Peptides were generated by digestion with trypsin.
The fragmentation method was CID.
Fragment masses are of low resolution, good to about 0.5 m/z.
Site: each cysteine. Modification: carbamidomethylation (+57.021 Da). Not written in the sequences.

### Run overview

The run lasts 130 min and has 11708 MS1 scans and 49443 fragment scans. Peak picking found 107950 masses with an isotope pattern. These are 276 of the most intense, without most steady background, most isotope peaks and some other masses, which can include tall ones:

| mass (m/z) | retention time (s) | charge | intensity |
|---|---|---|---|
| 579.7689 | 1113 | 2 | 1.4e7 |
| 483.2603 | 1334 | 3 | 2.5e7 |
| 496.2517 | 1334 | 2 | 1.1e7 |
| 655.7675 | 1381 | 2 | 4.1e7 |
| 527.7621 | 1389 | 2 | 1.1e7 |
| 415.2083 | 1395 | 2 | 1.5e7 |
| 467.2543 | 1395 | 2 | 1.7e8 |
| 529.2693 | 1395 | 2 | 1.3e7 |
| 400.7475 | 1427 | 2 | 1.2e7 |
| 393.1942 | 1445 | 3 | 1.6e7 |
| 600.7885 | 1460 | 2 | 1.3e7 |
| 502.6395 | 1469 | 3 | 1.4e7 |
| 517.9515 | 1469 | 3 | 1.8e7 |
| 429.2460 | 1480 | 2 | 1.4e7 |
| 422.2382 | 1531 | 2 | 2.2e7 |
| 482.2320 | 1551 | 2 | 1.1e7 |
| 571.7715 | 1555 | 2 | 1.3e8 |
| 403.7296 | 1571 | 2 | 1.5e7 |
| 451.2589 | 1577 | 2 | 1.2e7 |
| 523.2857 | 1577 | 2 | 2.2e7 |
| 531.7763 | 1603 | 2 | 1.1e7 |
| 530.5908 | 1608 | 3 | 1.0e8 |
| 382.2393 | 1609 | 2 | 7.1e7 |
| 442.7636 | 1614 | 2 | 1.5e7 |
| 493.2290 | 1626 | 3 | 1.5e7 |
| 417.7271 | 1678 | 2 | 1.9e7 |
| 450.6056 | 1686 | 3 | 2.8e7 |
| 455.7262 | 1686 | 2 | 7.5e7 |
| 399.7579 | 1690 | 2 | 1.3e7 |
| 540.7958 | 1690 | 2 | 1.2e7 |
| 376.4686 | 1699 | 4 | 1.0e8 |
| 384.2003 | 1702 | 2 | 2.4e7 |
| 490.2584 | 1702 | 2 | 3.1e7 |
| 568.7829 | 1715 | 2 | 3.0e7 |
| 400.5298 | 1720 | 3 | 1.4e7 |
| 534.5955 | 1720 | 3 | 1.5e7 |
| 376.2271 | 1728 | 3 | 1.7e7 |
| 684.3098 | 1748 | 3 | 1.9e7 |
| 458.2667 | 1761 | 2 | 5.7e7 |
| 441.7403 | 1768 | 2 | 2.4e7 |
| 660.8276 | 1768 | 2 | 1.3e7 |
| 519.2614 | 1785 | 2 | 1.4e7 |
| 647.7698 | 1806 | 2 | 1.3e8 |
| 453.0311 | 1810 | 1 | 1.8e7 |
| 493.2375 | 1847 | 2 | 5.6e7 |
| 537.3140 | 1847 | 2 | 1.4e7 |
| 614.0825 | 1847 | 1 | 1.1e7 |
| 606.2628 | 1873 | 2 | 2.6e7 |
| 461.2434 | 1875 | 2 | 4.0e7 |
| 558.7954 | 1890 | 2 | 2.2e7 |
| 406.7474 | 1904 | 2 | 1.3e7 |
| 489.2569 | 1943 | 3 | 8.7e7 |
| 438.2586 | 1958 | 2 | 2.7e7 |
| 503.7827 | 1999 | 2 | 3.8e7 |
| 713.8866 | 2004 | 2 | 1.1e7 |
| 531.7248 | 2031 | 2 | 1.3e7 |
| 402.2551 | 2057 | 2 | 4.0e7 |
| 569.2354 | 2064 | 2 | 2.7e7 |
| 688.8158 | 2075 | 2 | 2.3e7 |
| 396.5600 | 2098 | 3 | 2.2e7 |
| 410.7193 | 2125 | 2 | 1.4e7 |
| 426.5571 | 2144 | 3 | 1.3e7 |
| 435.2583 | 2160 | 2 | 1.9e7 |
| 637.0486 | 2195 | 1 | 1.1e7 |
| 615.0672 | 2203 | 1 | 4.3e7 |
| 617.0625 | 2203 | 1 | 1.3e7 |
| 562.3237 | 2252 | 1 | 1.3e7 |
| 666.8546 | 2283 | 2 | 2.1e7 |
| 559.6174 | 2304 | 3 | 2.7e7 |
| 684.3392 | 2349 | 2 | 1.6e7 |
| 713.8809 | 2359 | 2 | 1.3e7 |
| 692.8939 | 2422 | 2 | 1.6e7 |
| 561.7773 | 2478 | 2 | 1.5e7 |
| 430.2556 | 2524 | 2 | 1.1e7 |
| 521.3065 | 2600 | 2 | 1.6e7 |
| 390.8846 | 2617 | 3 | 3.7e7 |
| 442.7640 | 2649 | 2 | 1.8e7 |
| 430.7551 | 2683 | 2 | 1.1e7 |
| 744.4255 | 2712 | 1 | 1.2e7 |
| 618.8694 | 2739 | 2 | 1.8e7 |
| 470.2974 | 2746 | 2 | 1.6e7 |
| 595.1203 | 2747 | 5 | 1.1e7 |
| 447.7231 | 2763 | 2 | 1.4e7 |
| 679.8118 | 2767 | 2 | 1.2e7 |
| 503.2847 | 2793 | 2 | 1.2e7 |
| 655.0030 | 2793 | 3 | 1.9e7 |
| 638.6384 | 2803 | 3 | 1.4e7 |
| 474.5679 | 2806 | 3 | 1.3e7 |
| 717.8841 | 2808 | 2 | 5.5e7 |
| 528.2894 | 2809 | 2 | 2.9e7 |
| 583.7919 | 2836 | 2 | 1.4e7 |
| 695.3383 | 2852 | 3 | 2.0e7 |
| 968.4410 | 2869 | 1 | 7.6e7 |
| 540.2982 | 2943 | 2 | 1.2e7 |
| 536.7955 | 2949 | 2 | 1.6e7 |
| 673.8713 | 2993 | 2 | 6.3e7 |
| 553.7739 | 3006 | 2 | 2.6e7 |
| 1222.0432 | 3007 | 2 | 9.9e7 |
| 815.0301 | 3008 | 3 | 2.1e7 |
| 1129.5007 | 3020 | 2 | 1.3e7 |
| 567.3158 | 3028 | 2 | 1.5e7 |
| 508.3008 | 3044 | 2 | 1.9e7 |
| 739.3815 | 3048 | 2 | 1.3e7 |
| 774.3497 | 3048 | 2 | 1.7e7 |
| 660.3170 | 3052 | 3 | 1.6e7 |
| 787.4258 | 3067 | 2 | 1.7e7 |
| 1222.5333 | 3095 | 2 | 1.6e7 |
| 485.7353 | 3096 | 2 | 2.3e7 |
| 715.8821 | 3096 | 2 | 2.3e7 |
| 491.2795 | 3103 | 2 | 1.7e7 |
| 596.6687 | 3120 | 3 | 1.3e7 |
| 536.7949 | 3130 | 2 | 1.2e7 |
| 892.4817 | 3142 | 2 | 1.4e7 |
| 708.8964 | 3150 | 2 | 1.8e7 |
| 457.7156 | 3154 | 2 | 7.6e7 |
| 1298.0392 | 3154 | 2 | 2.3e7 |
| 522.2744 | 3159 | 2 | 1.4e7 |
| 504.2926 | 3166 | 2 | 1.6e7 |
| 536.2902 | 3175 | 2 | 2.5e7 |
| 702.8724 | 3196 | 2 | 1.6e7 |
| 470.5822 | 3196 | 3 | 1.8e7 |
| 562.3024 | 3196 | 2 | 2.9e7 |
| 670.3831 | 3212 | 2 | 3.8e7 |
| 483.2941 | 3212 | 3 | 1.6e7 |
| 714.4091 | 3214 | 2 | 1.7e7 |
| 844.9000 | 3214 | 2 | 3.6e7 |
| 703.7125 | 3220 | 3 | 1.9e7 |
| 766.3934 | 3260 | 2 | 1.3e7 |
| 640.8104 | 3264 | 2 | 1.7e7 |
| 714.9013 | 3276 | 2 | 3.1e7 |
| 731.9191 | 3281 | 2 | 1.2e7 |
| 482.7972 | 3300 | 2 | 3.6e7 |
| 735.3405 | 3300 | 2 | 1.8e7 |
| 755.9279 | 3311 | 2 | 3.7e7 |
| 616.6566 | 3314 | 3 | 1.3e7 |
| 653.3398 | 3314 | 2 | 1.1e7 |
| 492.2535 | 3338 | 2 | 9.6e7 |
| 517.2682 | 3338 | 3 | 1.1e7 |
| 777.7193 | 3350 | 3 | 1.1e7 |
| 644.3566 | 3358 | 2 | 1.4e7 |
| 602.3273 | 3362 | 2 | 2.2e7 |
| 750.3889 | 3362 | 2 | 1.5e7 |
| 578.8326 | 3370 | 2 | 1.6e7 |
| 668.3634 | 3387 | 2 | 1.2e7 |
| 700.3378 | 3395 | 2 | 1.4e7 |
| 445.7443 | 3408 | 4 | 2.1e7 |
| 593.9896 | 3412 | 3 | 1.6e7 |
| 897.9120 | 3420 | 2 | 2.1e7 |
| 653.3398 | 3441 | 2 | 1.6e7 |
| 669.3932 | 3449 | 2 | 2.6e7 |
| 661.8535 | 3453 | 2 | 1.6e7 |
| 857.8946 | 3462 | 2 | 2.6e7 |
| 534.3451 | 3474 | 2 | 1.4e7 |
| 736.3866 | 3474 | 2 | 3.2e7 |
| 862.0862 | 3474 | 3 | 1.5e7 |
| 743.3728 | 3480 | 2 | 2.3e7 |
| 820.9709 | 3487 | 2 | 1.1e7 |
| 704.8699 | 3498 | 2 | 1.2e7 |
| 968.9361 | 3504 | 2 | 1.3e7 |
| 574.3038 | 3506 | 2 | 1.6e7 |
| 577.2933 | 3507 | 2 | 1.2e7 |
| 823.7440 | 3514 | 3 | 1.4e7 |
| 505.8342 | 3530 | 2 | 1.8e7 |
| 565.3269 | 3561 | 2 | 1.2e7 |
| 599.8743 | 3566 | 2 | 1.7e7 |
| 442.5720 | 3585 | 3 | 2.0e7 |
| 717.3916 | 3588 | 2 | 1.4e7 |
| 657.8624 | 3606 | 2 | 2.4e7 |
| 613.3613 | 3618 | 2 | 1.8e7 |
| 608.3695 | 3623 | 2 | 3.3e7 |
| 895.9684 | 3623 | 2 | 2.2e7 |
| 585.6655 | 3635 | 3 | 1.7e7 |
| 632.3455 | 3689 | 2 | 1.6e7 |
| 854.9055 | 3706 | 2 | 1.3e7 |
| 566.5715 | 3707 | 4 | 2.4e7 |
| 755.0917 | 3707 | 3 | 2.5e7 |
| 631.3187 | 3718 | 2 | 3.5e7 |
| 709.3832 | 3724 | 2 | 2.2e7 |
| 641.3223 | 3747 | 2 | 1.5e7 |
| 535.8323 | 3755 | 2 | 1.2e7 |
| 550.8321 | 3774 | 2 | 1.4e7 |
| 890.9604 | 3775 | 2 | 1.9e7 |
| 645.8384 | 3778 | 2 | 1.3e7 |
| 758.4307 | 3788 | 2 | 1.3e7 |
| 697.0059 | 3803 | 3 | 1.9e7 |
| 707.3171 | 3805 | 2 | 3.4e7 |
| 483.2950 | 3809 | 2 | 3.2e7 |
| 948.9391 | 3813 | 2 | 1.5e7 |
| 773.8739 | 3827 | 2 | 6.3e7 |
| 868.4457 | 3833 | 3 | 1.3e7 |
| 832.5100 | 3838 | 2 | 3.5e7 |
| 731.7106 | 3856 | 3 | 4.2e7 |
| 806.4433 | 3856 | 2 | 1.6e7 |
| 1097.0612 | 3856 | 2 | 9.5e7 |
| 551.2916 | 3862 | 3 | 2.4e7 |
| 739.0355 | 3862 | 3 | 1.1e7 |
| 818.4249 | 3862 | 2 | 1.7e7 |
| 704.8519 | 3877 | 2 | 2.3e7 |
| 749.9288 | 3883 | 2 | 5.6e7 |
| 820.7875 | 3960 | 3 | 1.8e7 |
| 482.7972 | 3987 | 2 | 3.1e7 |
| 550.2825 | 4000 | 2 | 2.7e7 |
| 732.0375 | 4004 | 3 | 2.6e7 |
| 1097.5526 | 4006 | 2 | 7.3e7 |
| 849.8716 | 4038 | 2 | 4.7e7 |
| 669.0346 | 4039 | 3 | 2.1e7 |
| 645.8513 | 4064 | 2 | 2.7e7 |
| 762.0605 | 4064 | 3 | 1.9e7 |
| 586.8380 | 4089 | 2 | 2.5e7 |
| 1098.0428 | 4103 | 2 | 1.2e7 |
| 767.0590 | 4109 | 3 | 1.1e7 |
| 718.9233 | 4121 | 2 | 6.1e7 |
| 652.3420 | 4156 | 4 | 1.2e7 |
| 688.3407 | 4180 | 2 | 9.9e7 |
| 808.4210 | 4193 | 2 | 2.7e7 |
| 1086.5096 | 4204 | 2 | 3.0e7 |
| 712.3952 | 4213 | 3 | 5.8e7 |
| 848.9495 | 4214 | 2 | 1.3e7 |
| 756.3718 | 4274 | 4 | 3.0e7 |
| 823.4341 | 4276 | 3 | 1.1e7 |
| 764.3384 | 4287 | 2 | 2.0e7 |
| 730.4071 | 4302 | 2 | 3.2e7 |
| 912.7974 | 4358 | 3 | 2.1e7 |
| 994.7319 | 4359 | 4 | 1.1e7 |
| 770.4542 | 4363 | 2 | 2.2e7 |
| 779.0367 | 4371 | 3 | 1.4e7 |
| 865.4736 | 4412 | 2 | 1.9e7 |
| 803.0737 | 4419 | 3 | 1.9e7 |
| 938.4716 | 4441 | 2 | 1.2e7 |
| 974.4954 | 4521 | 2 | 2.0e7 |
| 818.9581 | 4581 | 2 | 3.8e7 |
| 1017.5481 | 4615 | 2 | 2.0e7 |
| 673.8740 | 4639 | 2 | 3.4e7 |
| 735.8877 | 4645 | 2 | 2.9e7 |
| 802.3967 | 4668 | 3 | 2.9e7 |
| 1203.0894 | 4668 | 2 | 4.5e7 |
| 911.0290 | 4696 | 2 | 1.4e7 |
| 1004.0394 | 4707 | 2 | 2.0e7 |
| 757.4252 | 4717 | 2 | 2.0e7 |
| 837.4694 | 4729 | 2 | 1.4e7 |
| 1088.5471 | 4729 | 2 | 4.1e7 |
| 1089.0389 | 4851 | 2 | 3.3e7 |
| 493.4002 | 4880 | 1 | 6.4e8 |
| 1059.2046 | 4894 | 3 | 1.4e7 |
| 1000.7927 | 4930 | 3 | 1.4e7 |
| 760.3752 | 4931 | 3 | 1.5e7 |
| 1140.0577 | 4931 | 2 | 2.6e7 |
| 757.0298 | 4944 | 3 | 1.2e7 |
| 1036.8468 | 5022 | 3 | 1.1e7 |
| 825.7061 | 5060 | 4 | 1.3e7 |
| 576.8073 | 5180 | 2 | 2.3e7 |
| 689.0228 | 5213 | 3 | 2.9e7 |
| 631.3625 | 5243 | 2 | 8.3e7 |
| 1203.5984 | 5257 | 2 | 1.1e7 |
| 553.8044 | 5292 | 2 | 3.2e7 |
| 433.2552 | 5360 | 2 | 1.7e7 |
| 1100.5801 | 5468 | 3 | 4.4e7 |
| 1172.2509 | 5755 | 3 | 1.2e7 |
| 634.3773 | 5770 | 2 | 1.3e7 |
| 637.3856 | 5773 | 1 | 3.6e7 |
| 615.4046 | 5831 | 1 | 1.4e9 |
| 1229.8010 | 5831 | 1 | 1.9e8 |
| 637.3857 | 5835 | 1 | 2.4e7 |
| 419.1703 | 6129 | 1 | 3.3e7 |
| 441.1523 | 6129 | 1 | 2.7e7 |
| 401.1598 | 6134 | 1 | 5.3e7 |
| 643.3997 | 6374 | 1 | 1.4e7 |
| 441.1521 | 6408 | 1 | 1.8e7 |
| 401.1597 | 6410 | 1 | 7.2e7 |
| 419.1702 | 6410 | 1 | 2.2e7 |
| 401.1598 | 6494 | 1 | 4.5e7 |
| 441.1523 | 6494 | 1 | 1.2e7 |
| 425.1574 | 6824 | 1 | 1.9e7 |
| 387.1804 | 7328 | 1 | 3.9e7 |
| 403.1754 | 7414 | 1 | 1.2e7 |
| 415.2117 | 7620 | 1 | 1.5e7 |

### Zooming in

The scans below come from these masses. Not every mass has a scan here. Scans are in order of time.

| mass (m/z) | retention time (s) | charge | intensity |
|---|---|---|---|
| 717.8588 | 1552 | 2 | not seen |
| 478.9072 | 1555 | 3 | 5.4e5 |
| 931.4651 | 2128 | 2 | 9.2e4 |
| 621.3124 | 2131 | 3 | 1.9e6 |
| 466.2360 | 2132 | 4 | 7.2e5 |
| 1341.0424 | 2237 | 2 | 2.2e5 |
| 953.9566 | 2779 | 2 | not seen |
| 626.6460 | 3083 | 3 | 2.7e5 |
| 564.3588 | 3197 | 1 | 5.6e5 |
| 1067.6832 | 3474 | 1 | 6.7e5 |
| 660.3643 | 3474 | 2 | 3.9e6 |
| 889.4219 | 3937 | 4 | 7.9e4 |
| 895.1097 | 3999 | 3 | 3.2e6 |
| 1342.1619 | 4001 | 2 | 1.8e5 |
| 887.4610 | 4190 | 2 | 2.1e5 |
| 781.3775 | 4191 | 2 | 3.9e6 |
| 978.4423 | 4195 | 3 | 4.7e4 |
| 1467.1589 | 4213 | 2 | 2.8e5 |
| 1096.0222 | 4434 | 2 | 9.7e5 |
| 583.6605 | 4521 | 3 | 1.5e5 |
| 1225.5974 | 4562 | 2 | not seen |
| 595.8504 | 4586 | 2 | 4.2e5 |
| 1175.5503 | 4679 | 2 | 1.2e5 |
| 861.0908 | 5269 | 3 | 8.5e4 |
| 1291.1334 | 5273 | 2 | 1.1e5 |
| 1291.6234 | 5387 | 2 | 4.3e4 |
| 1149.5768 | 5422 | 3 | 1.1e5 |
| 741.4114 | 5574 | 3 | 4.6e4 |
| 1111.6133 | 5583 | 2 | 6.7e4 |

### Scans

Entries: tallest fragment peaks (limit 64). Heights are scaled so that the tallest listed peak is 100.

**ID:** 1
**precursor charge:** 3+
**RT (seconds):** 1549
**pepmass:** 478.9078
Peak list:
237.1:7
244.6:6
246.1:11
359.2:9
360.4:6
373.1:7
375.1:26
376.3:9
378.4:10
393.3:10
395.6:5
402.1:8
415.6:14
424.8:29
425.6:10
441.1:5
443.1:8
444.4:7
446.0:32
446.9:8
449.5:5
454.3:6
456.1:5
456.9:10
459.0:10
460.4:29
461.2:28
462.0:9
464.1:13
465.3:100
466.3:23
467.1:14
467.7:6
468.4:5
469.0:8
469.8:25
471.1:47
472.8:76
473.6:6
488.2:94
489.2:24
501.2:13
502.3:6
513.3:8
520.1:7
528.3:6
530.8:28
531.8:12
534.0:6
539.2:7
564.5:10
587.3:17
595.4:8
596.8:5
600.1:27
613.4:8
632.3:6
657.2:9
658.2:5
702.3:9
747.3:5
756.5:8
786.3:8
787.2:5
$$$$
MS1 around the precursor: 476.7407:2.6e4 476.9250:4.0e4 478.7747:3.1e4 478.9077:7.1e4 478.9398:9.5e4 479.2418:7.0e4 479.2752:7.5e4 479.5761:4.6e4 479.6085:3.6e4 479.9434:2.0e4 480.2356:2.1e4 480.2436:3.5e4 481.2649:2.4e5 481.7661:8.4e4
Peak annotations: 246.1: y_2 +AR, 375.1: y_3 +E, 488.2: y_4 +L, 587.3: y_5 +V, 402.1: y_7^2 +ES, 446.0: b_4, 632.3: b_6 +GE, 424.8: b_8^2 +ES, 530.8: b_10^2 +VL, 786.3: y_7-NH3, 415.6: b_8-H2O^2, 465.3: b_9-H2O^2, 472.8: precursor-H2O^3, 376.3: y_3 M+1, 446.9: b_4 M+1, 489.2: y_4 M+1, 787.2: y_7-NH3 M+1
Top hit: KTDTGEESVLEAR
How sure: confident
Competing matches: none in contention

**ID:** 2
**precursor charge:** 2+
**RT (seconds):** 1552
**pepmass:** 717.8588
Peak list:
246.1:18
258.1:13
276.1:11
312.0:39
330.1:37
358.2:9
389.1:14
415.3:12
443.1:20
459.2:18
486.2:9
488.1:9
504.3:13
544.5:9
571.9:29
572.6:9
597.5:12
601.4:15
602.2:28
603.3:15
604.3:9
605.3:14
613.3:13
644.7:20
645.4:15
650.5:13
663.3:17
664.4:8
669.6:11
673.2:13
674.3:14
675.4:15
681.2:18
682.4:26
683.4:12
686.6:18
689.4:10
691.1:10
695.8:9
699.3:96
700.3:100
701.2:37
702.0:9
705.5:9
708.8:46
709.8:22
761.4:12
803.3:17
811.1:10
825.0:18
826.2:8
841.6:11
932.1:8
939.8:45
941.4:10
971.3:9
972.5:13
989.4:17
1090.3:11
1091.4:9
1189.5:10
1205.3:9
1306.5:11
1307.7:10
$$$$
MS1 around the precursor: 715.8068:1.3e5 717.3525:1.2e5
Peak annotations: 246.1: y_2 +AR, 488.1: y_4 +LE, 674.3: y_6 +SV, 803.3: y_7 +E, 989.4: y_9 +GE, 1090.3: y_10 +T, 1205.3: y_11 +D, 1306.5: y_12 +T, 761.4: b_7, 1189.5: b_11, 358.2: y_3-NH3, 972.5: y_9-NH3, 486.2: b_5-NH3, 708.8: precursor-H2O^2, 1091.4: y_10 M+1, 1307.7: y_12 M+1
Top hit: KTDTGEESVLEAR
How sure: confident
Competing matches: none in contention

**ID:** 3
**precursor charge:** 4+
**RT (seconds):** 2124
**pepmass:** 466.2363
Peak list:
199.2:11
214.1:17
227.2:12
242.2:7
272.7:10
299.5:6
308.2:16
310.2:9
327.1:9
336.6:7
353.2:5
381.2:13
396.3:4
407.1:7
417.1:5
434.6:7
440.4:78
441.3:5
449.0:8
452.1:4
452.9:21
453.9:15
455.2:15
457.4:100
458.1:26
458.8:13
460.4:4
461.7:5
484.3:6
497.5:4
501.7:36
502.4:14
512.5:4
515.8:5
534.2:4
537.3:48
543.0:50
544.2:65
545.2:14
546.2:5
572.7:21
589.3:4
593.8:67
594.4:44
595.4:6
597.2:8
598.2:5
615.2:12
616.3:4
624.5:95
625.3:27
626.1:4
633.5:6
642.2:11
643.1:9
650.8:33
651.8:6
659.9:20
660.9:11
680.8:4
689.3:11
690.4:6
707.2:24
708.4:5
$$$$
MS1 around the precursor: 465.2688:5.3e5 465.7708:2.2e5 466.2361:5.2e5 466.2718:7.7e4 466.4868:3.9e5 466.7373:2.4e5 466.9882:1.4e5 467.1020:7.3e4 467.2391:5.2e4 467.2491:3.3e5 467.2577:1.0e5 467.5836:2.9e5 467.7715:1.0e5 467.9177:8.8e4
Peak annotations: 310.2: y_2 +YK, 457.4: y_3 +F, 544.2: y_4 +S, 272.7: y_4^2, 615.2: y_5 +A, 308.2: y_5^2, 633.5: y_10^2, 484.3: b_4, 543.0: b_9^2, 624.5: b_10^2 +Y, 659.9: b_11^2 +A, 440.4: b_11^3, 650.8: b_11-H2O^2, 327.1: a_3, 572.7: b_14^3 or y_14-H2O^3, 597.2: b_5 or y_5-H2O, 545.2: y_4 M+1, 616.3: y_5 M+1
Top hit: KPEEITKEEYASFYK
How sure: confident
Competing matches: none in contention

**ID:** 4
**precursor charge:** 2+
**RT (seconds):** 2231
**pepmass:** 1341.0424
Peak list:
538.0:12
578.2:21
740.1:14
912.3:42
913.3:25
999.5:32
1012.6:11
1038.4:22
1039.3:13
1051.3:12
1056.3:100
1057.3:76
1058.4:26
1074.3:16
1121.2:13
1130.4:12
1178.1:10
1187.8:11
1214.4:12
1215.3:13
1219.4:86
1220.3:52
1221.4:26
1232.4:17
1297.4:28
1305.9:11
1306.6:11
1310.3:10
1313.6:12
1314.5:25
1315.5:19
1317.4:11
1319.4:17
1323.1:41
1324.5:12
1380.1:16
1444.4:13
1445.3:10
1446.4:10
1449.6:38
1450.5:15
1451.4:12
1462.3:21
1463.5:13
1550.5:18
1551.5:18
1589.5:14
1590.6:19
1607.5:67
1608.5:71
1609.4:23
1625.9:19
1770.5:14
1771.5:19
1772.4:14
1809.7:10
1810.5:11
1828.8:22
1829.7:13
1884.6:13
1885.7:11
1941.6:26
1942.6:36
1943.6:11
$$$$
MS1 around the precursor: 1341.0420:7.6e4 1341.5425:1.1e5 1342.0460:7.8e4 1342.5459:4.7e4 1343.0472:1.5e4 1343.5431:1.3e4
Peak annotations: 578.2: y_6, 912.3: y_10, 999.5: y_11 +S, 1056.3: y_12 +G, 1219.4: y_13 +Y, 1449.6: y_15 +TE, 1550.5: y_16 +T, 1607.5: y_17 +G, 1770.5: y_18 +Y, 1884.6: y_20 +GG, 1941.6: y_21 +G, 538.0: b_5, 740.1: b_7 +TT, 1074.3: b_11, 1232.4: b_13 +GT, 1462.3: b_15 +TE, 1038.4: y_12-H2O, 1589.5: y_17-H2O, 1590.6: y_17-NH3, 1214.4: b_13-H2O, 1444.4: b_15-H2O, 913.3: y_10 M+1, 1039.3: y_12-H2O M+1, 1057.3: y_12 M+1, 1220.3: y_13 M+1, 1445.3: b_15-H2O M+1, 1450.5: y_15 M+1, 1463.5: b_15 M+1, 1551.5: y_16 M+1, 1608.5: y_17 M+1, 1771.5: y_18 M+1, 1885.7: y_20 M+1, 1942.6: y_21 M+1
Top hit: YGSDDTTGGGYGTTEYGSGGGYGSTEGK
How sure: confident
Competing matches: none in contention

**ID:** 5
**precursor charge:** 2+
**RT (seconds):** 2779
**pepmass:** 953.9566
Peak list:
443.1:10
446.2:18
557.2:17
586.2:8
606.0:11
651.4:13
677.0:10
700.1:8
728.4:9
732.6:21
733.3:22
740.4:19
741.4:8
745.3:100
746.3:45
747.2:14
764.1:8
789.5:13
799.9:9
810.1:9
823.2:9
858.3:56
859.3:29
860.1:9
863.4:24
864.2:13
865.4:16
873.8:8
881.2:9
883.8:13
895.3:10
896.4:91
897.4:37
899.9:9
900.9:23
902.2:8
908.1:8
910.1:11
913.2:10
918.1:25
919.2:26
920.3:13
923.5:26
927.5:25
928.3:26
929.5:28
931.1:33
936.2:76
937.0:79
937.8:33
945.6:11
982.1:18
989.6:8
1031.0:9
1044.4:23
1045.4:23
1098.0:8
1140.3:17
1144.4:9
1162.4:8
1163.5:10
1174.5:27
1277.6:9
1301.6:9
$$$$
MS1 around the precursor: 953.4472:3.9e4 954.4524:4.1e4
Peak annotations: 446.2: y_4, 745.3: y_7 +PSD, 858.3: y_8 +L, 1044.4: y_10 +SV, 1301.6: y_12 +KE, 651.4: y_12^2, 443.1: b_4, 606.0: b_5 +Y, 863.4: b_7 +KE, 1162.4: b_10 +SVL, 746.3: y_7 M+1, 859.3: y_8 M+1, 864.2: b_7 M+1
Top hit: (-17.03)-QSDEYKESVLPSDVTAR
How sure: probable
Competing matches: none in contention

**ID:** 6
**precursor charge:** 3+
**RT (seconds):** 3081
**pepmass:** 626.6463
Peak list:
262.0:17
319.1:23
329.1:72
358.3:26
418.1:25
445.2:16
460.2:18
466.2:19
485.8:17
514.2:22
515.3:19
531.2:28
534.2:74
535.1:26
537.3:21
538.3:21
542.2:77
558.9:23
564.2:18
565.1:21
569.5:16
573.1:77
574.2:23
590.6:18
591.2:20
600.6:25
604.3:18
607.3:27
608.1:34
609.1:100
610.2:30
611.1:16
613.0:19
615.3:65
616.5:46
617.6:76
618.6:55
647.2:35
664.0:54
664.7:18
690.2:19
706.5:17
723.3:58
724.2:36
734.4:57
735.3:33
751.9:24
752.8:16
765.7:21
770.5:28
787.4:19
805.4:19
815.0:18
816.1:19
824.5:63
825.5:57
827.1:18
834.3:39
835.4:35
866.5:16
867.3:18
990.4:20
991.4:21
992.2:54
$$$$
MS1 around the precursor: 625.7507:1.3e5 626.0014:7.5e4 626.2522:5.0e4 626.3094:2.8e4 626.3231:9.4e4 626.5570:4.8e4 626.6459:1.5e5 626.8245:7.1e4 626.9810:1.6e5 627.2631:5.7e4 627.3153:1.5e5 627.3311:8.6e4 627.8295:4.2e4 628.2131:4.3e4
Peak annotations: 534.2: y_5, 647.2: y_6 +I, 734.4: y_7 +S, 805.4: y_8 +A, 460.2: y_9^2 +N, 565.1: y_11^2 +PI, 824.5: y_15^2, 537.3: b_9^2, 573.1: b_10^2 +A, 723.3: b_13^2 +SIT, 866.5: b_16^2 +N(+0.98)GN, 535.1: y_5 M+1, 735.3: y_7 M+1
Top hit: MVYAHFPINASITN(+0.98)GNK
How sure: possible
Competing matches: MVYAHFPINASITNGN(+0.98)K - possible
Positional isomers that this scan does not fully resolve.

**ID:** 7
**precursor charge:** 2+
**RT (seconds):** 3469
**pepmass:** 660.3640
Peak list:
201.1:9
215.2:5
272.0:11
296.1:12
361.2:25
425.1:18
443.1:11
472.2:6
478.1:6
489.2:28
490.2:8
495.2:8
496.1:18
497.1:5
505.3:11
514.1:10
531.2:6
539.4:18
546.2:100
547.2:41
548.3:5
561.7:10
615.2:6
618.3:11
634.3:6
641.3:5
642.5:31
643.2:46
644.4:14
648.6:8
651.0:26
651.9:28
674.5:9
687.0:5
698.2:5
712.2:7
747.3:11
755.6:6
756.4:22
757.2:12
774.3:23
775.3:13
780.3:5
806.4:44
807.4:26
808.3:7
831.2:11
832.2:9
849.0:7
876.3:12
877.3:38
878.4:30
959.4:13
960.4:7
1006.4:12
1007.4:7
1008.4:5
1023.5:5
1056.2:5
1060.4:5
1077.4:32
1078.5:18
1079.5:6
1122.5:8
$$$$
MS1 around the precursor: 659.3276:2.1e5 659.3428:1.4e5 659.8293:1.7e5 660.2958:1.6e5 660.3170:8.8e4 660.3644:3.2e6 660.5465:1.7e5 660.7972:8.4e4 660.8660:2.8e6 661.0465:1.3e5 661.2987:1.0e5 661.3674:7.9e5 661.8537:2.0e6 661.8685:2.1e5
Peak annotations: 361.2: y_3 +TIK, 489.2: y_4 +Q, 546.2: y_5 +G, 806.4: y_7 +FL, 877.3: y_8 +A, 1006.4: y_9 +E, 1077.4: y_10 +A, 539.4: y_10^2, 443.1: b_4, 514.1: b_5 +A, 774.3: b_7 +FL, 831.2: b_8 +G, 959.4: b_9 +Q, 1060.4: b_10 +T, 472.2: y_4-NH3, 641.3: y_6-H2O, 296.1: b_3-H2O, 425.1: b_4-H2O, 496.1: b_5-H2O, 643.2: b_6-H2O, 490.2: y_4 M+1, 547.2: y_5 M+1, 644.4: b_6-H2O M+1, 775.3: b_7 M+1, 807.4: y_7 M+1, 960.4: b_9 M+1, 1007.4: y_9 M+1, 1078.5: y_10 M+1
Top hit: EIAEAFLGQTIK
How sure: confident
Competing matches: none in contention

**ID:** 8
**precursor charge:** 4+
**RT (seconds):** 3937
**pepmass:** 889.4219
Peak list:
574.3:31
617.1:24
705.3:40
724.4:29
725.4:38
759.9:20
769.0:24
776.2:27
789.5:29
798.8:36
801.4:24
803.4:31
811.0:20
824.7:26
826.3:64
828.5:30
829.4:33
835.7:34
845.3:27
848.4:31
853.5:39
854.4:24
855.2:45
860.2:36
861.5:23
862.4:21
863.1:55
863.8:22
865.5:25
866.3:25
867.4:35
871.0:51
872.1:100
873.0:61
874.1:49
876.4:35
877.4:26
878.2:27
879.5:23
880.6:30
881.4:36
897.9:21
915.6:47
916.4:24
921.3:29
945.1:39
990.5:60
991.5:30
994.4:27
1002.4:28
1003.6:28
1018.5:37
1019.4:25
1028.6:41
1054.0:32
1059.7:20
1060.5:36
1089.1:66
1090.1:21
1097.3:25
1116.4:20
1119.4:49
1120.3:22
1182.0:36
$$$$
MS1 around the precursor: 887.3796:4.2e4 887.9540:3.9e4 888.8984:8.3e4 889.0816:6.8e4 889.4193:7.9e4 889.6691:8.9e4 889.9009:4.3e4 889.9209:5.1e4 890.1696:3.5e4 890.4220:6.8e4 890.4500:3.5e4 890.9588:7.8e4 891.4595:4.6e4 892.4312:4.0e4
Peak annotations: 574.3: y_5, 705.3: y_6 +M, 1116.4: b_10, 725.4: b_12^2 +FW, 1089.1: b_20^2, 1182.0: b_21^2 +W, 776.2: y_7 or b_13^2, 826.3: b_14^2 or b_22^3
Top hit: HRPSSSFN(+0.98)TTFWTTNSGAPVWNNTSAMTIGQR
How sure: possible
Competing matches: HRPSSSFNTTFWTTN(+0.98)SGAPVWNNTSAMTIGQR - unlikely; HRPSSSFNTTFWTTNSGAPVWNNTSAMTIGQR as its M+1 isotope - unlikely

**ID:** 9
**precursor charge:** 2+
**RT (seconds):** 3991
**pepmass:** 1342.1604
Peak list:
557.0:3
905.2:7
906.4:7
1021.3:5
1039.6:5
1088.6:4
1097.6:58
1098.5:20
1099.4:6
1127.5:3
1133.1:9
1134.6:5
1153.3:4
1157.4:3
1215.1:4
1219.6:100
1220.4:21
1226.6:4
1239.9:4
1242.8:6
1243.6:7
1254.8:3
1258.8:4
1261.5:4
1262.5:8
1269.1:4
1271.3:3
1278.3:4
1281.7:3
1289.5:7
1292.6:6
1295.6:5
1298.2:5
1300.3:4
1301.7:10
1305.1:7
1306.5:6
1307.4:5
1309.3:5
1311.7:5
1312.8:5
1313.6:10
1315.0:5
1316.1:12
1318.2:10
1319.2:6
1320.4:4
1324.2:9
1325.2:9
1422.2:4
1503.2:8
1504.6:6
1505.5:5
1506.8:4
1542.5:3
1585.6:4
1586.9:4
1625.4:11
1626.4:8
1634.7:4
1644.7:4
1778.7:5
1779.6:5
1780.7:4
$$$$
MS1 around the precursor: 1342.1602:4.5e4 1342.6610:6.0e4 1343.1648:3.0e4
Peak annotations: 1261.5: y_11, 1634.7: y_14 +EED, 1242.8: y_23^2, 1778.7: b_17, 1243.6: y_11-H2O, 1289.5: b_13-H2O, 1779.6: b_17 M+1
Top hit: AQGYSVGSSLVEEDKLDLANSLMEK
How sure: probable
Competing matches: none in contention

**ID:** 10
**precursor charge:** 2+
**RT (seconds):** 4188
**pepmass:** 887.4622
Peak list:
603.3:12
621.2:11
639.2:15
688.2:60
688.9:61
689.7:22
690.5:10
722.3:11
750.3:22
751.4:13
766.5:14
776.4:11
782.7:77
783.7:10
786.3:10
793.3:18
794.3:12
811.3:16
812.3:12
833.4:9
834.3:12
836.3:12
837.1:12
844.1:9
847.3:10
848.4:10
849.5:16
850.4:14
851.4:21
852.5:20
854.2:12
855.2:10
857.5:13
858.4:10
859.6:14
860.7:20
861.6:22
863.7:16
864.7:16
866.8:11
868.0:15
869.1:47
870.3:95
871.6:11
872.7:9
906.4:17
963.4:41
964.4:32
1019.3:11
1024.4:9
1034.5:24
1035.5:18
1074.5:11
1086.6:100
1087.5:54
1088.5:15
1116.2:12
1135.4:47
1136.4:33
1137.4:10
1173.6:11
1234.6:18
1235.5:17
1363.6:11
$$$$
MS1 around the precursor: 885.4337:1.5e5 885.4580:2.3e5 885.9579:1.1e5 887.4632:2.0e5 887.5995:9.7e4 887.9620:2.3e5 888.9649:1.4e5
Peak annotations: 603.3: y_5, 750.3: y_6 +F, 849.5: y_7 +V, 906.4: y_8 +G, 963.4: y_9 +G, 1034.5: y_10 +A, 1135.4: y_11 +T, 1234.6: y_12 +V, 1363.6: y_13 +E, 639.2: b_8, 811.3: b_10 +TA, 1024.4: b_13 +GGV, 621.2: b_8-H2O, 722.3: b_9-H2O, 793.3: b_10-H2O, 751.4: y_6 M+1, 794.3: b_10-H2O M+1, 964.4: y_9 M+1, 1035.5: y_10 M+1, 1136.4: y_11 M+1, 1235.5: y_12 M+1
Top hit: GPGAGAEVTAGGVFSDILR
How sure: confident
Competing matches: none in contention

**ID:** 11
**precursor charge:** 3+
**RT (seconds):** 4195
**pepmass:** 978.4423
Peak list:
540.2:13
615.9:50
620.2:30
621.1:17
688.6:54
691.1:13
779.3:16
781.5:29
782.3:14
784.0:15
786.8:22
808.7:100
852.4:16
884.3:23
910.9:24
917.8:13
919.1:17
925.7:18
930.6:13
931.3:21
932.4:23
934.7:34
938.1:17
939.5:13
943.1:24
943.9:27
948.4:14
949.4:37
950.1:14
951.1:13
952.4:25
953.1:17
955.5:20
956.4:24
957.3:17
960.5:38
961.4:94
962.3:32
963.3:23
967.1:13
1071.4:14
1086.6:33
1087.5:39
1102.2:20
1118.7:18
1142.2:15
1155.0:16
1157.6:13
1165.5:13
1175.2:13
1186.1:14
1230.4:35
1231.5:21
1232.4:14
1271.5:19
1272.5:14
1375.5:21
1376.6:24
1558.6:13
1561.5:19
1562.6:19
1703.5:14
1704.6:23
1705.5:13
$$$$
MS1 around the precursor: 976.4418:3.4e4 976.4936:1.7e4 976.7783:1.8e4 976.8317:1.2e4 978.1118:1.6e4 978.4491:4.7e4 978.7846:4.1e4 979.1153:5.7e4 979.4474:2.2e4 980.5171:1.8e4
Peak annotations: 620.2: y_6, 691.1: y_7 +A, 949.4: y_9 +EE, 1230.4: y_12 +PAL, 615.9: y_12^2, 1071.4: b_10, 1271.5: b_12 +AE, 786.8: b_15^2 +DAD, 852.4: b_16^2 +M, 1157.6: b_22^2, 1186.1: b_23^2 +G, 1087.5: y_21-H2O^2, 932.4: y_18^2 or y_9-NH3, 1231.5: y_12 M+1, 1272.5: b_12 M+1
Top hit: LGLSIEEEEAAEDADMPALEEAGAEESK
How sure: probable
Competing matches: none in contention

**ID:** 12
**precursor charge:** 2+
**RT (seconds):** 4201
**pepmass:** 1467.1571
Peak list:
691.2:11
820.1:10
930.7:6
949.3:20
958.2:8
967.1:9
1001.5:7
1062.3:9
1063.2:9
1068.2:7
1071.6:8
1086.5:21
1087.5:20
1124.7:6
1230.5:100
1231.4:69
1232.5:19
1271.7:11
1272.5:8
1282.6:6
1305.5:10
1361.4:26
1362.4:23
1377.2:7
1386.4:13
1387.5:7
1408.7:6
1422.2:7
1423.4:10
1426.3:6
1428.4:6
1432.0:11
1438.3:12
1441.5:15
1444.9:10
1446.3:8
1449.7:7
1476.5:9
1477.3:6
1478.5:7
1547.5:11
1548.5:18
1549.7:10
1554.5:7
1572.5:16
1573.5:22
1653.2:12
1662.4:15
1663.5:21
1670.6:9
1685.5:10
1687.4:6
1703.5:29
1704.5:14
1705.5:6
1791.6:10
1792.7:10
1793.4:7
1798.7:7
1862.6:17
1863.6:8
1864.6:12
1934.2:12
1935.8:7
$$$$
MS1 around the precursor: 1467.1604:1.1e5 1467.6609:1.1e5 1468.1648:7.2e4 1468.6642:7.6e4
The same neutral mass as scan 11, in a different charge state and at about the same time. Shared peaks include scan 11's y_7, y_9 and y_12.
Peak annotations: 691.2: y_7, 820.1: y_8 +E, 949.3: y_9 +E, 1062.3: y_10 +L, 1230.5: y_12 +PA, 1361.4: y_13 +M, 1476.5: y_14 +D, 1547.5: y_15 +A, 1662.4: y_16 +D, 1791.6: y_17 +E, 1862.6: y_18 +A, 1386.4: b_13, 1572.5: b_15 +AD, 1703.5: b_16 +M, 1554.5: b_15-H2O, 1685.5: b_16-H2O, 1231.4: y_12 M+1, 1362.4: y_13 M+1, 1387.5: b_13 M+1, 1477.3: y_14 M+1, 1704.5: b_16 M+1, 1792.7: y_17 M+1, 1863.6: y_18 M+1
Top hit: LGLSIEEEEAAEDADMPALEEAGAEESK
How sure: probable
Competing matches: none in contention

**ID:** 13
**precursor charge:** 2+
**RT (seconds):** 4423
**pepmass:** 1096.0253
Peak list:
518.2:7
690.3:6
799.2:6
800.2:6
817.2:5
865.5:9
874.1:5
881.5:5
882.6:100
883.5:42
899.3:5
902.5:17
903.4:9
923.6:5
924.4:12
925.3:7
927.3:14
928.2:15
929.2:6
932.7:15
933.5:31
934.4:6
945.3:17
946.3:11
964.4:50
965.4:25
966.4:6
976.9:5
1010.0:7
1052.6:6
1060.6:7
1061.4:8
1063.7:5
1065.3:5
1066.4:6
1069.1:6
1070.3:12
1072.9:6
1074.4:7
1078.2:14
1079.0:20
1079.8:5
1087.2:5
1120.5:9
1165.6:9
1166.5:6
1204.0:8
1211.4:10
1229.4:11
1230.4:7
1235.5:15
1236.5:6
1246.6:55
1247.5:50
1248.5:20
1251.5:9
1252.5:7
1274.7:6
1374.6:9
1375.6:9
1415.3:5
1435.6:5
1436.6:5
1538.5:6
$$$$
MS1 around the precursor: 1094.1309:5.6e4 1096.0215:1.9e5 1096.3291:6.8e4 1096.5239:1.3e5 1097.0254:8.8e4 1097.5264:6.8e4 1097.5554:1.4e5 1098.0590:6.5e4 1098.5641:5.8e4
Peak annotations: 690.3: y_6, 1246.6: y_11, 1374.6: y_12 +Q, 882.6: y_15^2 +PEY, 817.2: b_6, 945.3: b_7 +Q, 799.2: b_6-H2O, 927.3: b_7-H2O, 928.2: b_7-NH3, 1087.2: precursor-H2O^2, 929.2: b_7-NH3 M+1, 946.3: b_7 M+1, 1247.5: y_11 M+1, 1375.6: y_12 M+1
Top hit: YYTPEYQPQDTDILAAFR
How sure: likely
Competing matches: none in contention

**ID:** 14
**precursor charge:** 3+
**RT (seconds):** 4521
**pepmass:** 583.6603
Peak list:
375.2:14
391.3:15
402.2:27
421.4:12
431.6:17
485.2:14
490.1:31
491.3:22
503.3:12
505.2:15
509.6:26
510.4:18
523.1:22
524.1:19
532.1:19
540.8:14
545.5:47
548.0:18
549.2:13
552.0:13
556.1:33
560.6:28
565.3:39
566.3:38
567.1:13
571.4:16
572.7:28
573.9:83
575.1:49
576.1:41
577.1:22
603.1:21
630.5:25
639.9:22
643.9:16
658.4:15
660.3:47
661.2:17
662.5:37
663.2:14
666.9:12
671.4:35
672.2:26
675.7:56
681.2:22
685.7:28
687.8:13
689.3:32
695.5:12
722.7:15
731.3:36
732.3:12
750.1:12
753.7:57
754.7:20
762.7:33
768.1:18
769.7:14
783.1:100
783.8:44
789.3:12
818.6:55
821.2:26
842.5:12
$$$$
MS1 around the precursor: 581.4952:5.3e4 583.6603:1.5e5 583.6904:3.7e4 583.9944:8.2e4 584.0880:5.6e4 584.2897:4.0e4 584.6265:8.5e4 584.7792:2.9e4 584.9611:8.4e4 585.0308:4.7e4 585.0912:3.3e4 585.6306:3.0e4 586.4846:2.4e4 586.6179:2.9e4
Peak annotations: 375.2: y_3 +SLR, 490.1: y_4 +D, 603.1: y_5 +L, 660.3: y_6 +G, 731.3: y_7 +A, 783.1: y_15^2, 818.6: y_16^2 +A, 509.6: b_10^2, 545.5: b_11^2 +A, 573.9: b_12^2 +G, 630.5: b_13^2 +L, 687.8: b_14^2 +D, 661.2: y_6 M+1, 732.3: y_7 M+1
Top hit: IAGGLEHLVQAGLDSLR
How sure: confident
Competing matches: none in contention

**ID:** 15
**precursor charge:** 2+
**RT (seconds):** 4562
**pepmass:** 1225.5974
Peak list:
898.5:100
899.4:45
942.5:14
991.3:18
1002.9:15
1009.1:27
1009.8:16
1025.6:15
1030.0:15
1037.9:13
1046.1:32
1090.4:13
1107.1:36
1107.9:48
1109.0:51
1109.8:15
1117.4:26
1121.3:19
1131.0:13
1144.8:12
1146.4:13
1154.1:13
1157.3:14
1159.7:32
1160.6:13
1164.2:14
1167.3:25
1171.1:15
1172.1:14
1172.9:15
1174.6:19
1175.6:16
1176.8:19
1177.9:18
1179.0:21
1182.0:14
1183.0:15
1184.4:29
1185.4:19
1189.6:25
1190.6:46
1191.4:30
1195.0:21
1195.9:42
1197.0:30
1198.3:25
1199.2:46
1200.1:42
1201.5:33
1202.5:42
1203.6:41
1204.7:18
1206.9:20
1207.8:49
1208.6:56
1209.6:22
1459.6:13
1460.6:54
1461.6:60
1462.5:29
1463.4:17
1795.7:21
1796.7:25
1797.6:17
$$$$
Peak annotations: 1459.6: y_14, 1795.7: y_18, 898.5: y_18^2, 1109.0: y_21^2 +WFS, 1190.6: y_22^2 +Y, 991.3: b_9, 1796.7: y_18 M+1
Top hit: AYWFSPPAASFEEGSGINGPLPR
How sure: possible
Competing matches: none in contention

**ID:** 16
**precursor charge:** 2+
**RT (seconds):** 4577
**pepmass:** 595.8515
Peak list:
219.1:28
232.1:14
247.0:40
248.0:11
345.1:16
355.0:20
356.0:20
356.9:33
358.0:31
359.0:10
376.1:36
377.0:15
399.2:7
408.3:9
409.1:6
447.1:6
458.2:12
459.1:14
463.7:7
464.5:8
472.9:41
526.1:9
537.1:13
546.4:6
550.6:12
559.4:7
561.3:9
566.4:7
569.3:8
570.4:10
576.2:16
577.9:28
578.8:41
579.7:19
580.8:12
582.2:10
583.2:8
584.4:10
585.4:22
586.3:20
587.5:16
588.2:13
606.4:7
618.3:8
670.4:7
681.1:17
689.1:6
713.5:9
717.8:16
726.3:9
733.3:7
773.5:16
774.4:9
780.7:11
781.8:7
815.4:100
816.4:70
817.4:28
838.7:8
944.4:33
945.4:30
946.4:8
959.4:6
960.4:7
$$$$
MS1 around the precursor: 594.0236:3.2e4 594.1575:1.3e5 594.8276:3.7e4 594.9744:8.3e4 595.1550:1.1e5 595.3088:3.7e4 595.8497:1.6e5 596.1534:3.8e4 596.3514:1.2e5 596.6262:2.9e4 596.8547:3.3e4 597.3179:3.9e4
Peak annotations: 232.1: y_2 +GR, 345.1: y_3 +L, 458.2: y_4 +L, 815.4: y_7 +PIF, 408.3: y_7^2, 944.4: y_8 +E, 472.9: y_8^2, 546.4: y_9^2 +F, 247.0: b_2 +VF, 376.1: b_3 +E, 733.3: b_6 +PIF, 959.4: b_8 +LL, 463.7: y_8-H2O^2, 219.1: a_2
Top hit: VFEPIFLLGR
How sure: confident
Competing matches: none in contention

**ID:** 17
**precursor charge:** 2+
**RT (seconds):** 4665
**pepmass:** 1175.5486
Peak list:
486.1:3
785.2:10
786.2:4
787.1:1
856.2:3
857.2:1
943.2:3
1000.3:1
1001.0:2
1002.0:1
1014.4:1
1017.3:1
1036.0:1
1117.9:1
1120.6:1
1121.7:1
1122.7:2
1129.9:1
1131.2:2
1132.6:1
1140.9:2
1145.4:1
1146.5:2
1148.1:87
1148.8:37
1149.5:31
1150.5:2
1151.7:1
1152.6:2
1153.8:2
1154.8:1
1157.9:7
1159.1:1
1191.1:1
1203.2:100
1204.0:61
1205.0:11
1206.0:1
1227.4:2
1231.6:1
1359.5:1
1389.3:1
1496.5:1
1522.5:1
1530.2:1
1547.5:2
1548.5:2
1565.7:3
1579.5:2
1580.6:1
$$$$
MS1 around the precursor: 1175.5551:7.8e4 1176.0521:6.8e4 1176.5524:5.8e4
Peak annotations: 486.1: y_4, 785.2: y_7 +PSD, 856.2: y_8 +A, 943.2: y_9 +S, 1565.7: b_14, 1547.5: b_14-H2O, 786.2: y_7 M+1, 857.2: y_8 M+1, 1548.5: b_14-H2O M+1
Top hit: FSLYFLGYEDTASAPSDPVDR
How sure: probable
Competing matches: none in contention

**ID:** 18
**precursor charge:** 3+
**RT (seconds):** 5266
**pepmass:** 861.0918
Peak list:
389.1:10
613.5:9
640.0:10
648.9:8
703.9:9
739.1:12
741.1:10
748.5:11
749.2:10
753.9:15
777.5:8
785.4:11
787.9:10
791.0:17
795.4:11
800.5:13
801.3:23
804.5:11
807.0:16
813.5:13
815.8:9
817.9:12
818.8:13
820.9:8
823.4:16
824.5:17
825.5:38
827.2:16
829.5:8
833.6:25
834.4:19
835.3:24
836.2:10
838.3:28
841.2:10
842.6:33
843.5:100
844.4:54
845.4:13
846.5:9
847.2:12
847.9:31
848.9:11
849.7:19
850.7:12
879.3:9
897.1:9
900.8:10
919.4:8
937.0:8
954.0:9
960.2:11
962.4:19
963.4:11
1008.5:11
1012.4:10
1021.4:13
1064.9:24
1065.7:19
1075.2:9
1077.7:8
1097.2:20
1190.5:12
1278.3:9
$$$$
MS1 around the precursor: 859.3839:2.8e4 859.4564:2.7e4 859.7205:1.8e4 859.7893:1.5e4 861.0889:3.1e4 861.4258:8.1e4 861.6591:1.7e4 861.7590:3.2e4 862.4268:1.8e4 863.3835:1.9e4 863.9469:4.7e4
Peak annotations: 389.1: y_3 +LEK, 962.4: y_8, 1190.5: y_10 +DL, 843.5: y_15^2, 749.2: b_7, 640.0: b_12^2, 753.9: b_14^2 +LD, 1097.2: b_20^2, 963.4: y_8 M+1
Top hit: VYDNGSIFDPAVLDLTDEDLLEK
How sure: probable
Competing matches: none in contention

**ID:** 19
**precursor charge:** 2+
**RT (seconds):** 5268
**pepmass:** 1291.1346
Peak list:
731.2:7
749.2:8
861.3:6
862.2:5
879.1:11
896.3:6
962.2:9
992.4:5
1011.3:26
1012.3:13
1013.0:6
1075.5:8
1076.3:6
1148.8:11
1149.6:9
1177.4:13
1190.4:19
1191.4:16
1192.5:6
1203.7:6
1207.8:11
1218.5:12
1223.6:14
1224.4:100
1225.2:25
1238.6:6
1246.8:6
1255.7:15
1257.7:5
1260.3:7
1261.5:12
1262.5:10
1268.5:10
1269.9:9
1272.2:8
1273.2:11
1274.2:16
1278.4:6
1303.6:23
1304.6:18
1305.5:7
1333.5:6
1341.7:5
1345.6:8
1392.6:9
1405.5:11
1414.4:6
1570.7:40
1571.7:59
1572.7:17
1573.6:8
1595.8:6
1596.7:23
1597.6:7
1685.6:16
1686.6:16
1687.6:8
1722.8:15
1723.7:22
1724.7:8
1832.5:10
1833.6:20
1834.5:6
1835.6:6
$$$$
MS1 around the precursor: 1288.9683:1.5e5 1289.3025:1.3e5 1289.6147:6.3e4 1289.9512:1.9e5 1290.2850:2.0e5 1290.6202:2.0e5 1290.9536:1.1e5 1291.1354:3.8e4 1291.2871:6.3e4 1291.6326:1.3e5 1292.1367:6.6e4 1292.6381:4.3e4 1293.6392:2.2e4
The same neutral mass as scan 18, at another charge and at about the same time. The peaks in common include that scan's b_7, y_8 and y_10.
Peak annotations: 861.3: y_7, 962.2: y_8 +T, 1075.5: y_9 +L, 1190.4: y_10 +D, 1303.6: y_11 +L, 1570.7: y_14 +PAV, 1685.6: y_15 +D, 749.2: b_7, 896.3: b_8 +F, 1011.3: b_9 +D, 1278.4: b_12 +PAV, 731.2: b_7-H2O, 879.1: b_8-NH3, 1260.3: b_12-H2O, 1261.5: b_12-NH3, 1012.3: b_9 M+1, 1076.3: y_9 M+1, 1191.4: y_10 M+1, 1262.5: b_12-NH3 M+1, 1304.6: y_11 M+1, 1686.6: y_15 M+1
Top hit: VYDNGSIFDPAVLDLTDEDLLEK
How sure: probable
Competing matches: none in contention

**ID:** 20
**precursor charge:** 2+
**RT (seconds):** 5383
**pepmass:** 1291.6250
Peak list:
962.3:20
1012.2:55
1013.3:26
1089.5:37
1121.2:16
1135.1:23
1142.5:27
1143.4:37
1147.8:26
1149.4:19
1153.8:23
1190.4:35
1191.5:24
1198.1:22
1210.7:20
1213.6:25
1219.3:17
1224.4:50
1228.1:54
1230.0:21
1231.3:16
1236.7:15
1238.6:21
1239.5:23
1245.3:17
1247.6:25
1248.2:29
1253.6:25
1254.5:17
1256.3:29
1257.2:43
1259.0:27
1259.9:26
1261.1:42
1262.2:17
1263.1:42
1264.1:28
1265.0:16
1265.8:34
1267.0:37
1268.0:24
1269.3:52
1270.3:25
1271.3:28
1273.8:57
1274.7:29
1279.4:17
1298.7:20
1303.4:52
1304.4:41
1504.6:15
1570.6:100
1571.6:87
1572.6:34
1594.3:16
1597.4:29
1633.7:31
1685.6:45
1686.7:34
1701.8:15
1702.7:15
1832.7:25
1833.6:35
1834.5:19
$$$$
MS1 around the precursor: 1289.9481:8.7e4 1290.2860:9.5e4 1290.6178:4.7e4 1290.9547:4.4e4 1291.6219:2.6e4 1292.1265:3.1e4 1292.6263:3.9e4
Compared with scan 19, this peptide measures about 0.98 Da heavier. The peaks in common include that scan's y_8, y_10, y_11, y_14 and y_15.
Peak annotations: 962.3: y_8, 1190.4: y_10 +DL, 1303.4: y_11 +L, 1570.6: y_14 +PAV, 1685.6: y_15 +D, 1832.7: y_16 +F, 1012.2: b_9, 1279.4: b_12 +PAV, 1013.3: b_9 M+1, 1191.5: y_10 M+1, 1304.4: y_11 M+1, 1571.6: y_14 M+1, 1686.7: y_15 M+1
Top hit: VYDN(+0.98)GSIFDPAVLDLTDEDLLEK
How sure: possible
Competing matches: none in contention

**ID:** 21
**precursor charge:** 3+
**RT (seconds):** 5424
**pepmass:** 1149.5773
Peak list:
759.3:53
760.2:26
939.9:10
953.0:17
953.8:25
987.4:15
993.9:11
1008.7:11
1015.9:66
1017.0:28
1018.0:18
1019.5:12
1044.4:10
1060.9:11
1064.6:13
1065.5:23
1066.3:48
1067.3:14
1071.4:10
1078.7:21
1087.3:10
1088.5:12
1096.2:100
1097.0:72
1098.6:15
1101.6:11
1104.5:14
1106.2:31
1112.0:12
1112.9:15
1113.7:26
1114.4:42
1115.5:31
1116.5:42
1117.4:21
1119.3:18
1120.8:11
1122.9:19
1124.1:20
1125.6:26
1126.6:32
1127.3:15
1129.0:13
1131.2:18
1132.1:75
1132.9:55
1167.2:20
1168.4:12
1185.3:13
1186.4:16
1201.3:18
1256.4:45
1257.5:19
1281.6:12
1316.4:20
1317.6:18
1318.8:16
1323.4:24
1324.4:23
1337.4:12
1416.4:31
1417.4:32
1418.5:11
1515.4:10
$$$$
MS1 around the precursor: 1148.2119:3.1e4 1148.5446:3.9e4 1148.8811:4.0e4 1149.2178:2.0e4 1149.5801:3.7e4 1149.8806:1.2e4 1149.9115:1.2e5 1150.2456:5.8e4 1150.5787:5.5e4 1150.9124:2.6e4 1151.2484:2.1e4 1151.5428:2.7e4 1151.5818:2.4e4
Peak annotations: 759.3: y_7, 987.4: y_9 +DI, 1116.5: y_10 +E, 1316.4: y_12 +SI, 1015.9: y_18^2, 1096.2: y_19^2 +C, 1132.1: y_20^2 +A, 1167.2: y_21^2 +A, 1114.4: b_10, 1256.4: b_12 +AA, 1416.4: b_13 +C, 1066.3: b_19^2, 760.2: y_7 M+1, 1115.5: b_10 M+1, 1117.4: y_10 M+1, 1257.5: b_12 M+1, 1317.6: y_12 M+1, 1417.4: b_13 M+1
Top hit: ELVDDLAMQVAACPQVQYVSIEDIPESIVSK
How sure: probable
Competing matches: none in contention

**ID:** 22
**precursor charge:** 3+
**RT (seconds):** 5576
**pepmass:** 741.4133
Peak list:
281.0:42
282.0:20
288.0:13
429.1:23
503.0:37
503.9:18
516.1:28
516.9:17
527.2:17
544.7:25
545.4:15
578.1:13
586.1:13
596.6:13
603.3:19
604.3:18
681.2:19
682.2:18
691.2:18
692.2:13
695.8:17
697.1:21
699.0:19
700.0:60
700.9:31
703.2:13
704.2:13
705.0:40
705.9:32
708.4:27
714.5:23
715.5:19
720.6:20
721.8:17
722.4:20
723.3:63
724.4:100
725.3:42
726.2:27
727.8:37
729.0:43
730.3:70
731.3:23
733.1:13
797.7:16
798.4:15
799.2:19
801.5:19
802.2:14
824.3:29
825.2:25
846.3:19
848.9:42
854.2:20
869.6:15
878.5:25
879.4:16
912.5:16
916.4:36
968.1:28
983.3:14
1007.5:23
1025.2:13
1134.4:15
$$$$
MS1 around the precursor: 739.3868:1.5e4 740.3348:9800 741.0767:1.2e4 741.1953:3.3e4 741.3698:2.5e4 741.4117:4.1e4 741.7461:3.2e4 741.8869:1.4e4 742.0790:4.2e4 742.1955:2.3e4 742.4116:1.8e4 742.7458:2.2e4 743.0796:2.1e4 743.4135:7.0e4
Peak annotations: 288.0: y_2 +LR, 603.3: y_5 +AML, 700.0: y_14^2, 798.4: y_16^2 +PV, 848.9: y_17^2 +T, 527.2: b_5, 824.3: b_8 +TPV, 1134.4: b_12, 596.6: b_13^2 +G, 846.3: b_18^2, 968.1: b_20^2 +ML
Top hit: VAGWITPVPGGVGPMTVAMLLR
How sure: probable
Competing matches: none in contention

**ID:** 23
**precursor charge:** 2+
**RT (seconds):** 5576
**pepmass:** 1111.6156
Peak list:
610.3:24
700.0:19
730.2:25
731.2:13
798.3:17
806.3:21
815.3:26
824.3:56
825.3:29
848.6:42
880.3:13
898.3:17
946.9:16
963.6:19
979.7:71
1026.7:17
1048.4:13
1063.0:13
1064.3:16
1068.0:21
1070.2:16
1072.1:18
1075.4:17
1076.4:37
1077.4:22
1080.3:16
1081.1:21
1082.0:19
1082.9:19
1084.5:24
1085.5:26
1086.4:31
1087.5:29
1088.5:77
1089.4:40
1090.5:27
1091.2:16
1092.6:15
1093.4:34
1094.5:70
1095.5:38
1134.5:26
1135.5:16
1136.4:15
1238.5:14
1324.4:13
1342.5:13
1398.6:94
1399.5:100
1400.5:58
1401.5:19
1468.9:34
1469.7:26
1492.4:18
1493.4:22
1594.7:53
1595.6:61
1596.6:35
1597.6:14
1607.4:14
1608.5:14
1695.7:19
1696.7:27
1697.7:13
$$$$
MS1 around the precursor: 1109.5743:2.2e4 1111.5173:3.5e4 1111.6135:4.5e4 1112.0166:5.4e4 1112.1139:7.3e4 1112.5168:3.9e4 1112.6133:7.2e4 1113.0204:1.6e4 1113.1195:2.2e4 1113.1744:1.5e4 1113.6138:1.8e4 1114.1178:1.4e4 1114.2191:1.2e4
The same neutral mass as scan 22, in a different charge state and at about the same time. Shared peaks include scan 22's b_8, b_12, y_14^2 and y_17^2.
Peak annotations: 1088.5: y_10, 1398.6: y_14, 700.0: y_14^2, 1594.7: y_16 +PV, 1695.7: y_17 +T, 848.6: y_17^2, 1026.7: y_20^2 +GWI, 824.3: b_8, 1134.5: b_12, 610.3: b_6-H2O, 806.3: b_8-H2O, 825.3: b_8 M+1, 1089.4: y_10 M+1, 1135.5: b_12 M+1, 1399.5: y_14 M+1, 1595.6: y_16 M+1
Top hit: VAGWITPVPGGVGPMTVAMLLR
How sure: possible
Competing matches: none in contention

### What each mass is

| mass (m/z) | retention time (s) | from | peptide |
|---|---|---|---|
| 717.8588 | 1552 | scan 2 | KTDTGEESVLEAR |
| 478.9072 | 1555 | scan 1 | KTDTGEESVLEAR |
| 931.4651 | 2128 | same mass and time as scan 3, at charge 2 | KPEEITKEEYASFYK |
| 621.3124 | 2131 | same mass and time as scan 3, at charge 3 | KPEEITKEEYASFYK |
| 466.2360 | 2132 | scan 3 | KPEEITKEEYASFYK |
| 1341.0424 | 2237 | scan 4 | YGSDDTTGGGYGTTEYGSGGGYGSTEGK |
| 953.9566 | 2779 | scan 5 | (-17.03)-QSDEYKESVLPSDVTAR |
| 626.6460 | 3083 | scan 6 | MVYAHFPINASITN(+0.98)GNK (site uncertain) |
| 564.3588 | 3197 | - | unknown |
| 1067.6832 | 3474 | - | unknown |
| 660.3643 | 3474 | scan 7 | EIAEAFLGQTIK |
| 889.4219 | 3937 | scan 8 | HRPSSSFN(+0.98)TTFWTTNSGAPVWNNTSAMTIGQR (only a guess) |
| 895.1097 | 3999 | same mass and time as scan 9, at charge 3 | AQGYSVGSSLVEEDKLDLANSLMEK |
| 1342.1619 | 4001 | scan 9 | AQGYSVGSSLVEEDKLDLANSLMEK |
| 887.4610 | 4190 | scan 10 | GPGAGAEVTAGGVFSDILR |
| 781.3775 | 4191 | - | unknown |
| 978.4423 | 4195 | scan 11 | LGLSIEEEEAAEDADMPALEEAGAEESK |
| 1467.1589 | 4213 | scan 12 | LGLSIEEEEAAEDADMPALEEAGAEESK |
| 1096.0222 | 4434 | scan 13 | YYTPEYQPQDTDILAAFR (uncertain) |
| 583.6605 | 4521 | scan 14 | IAGGLEHLVQAGLDSLR |
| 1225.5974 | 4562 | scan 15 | AYWFSPPAASFEEGSGINGPLPR (only a guess) |
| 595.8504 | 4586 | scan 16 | VFEPIFLLGR |
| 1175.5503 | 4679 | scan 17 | FSLYFLGYEDTASAPSDPVDR |
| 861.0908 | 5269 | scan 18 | VYDNGSIFDPAVLDLTDEDLLEK |
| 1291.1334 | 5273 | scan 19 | VYDNGSIFDPAVLDLTDEDLLEK |
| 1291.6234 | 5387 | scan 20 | VYDN(+0.98)GSIFDPAVLDLTDEDLLEK (uncertain) |
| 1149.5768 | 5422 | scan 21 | ELVDDLAMQVAACPQVQYVSIEDIPESIVSK |
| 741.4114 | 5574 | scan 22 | VAGWITPVPGGVGPMTVAMLLR |
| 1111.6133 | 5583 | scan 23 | VAGWITPVPGGVGPMTVAMLLR (uncertain) |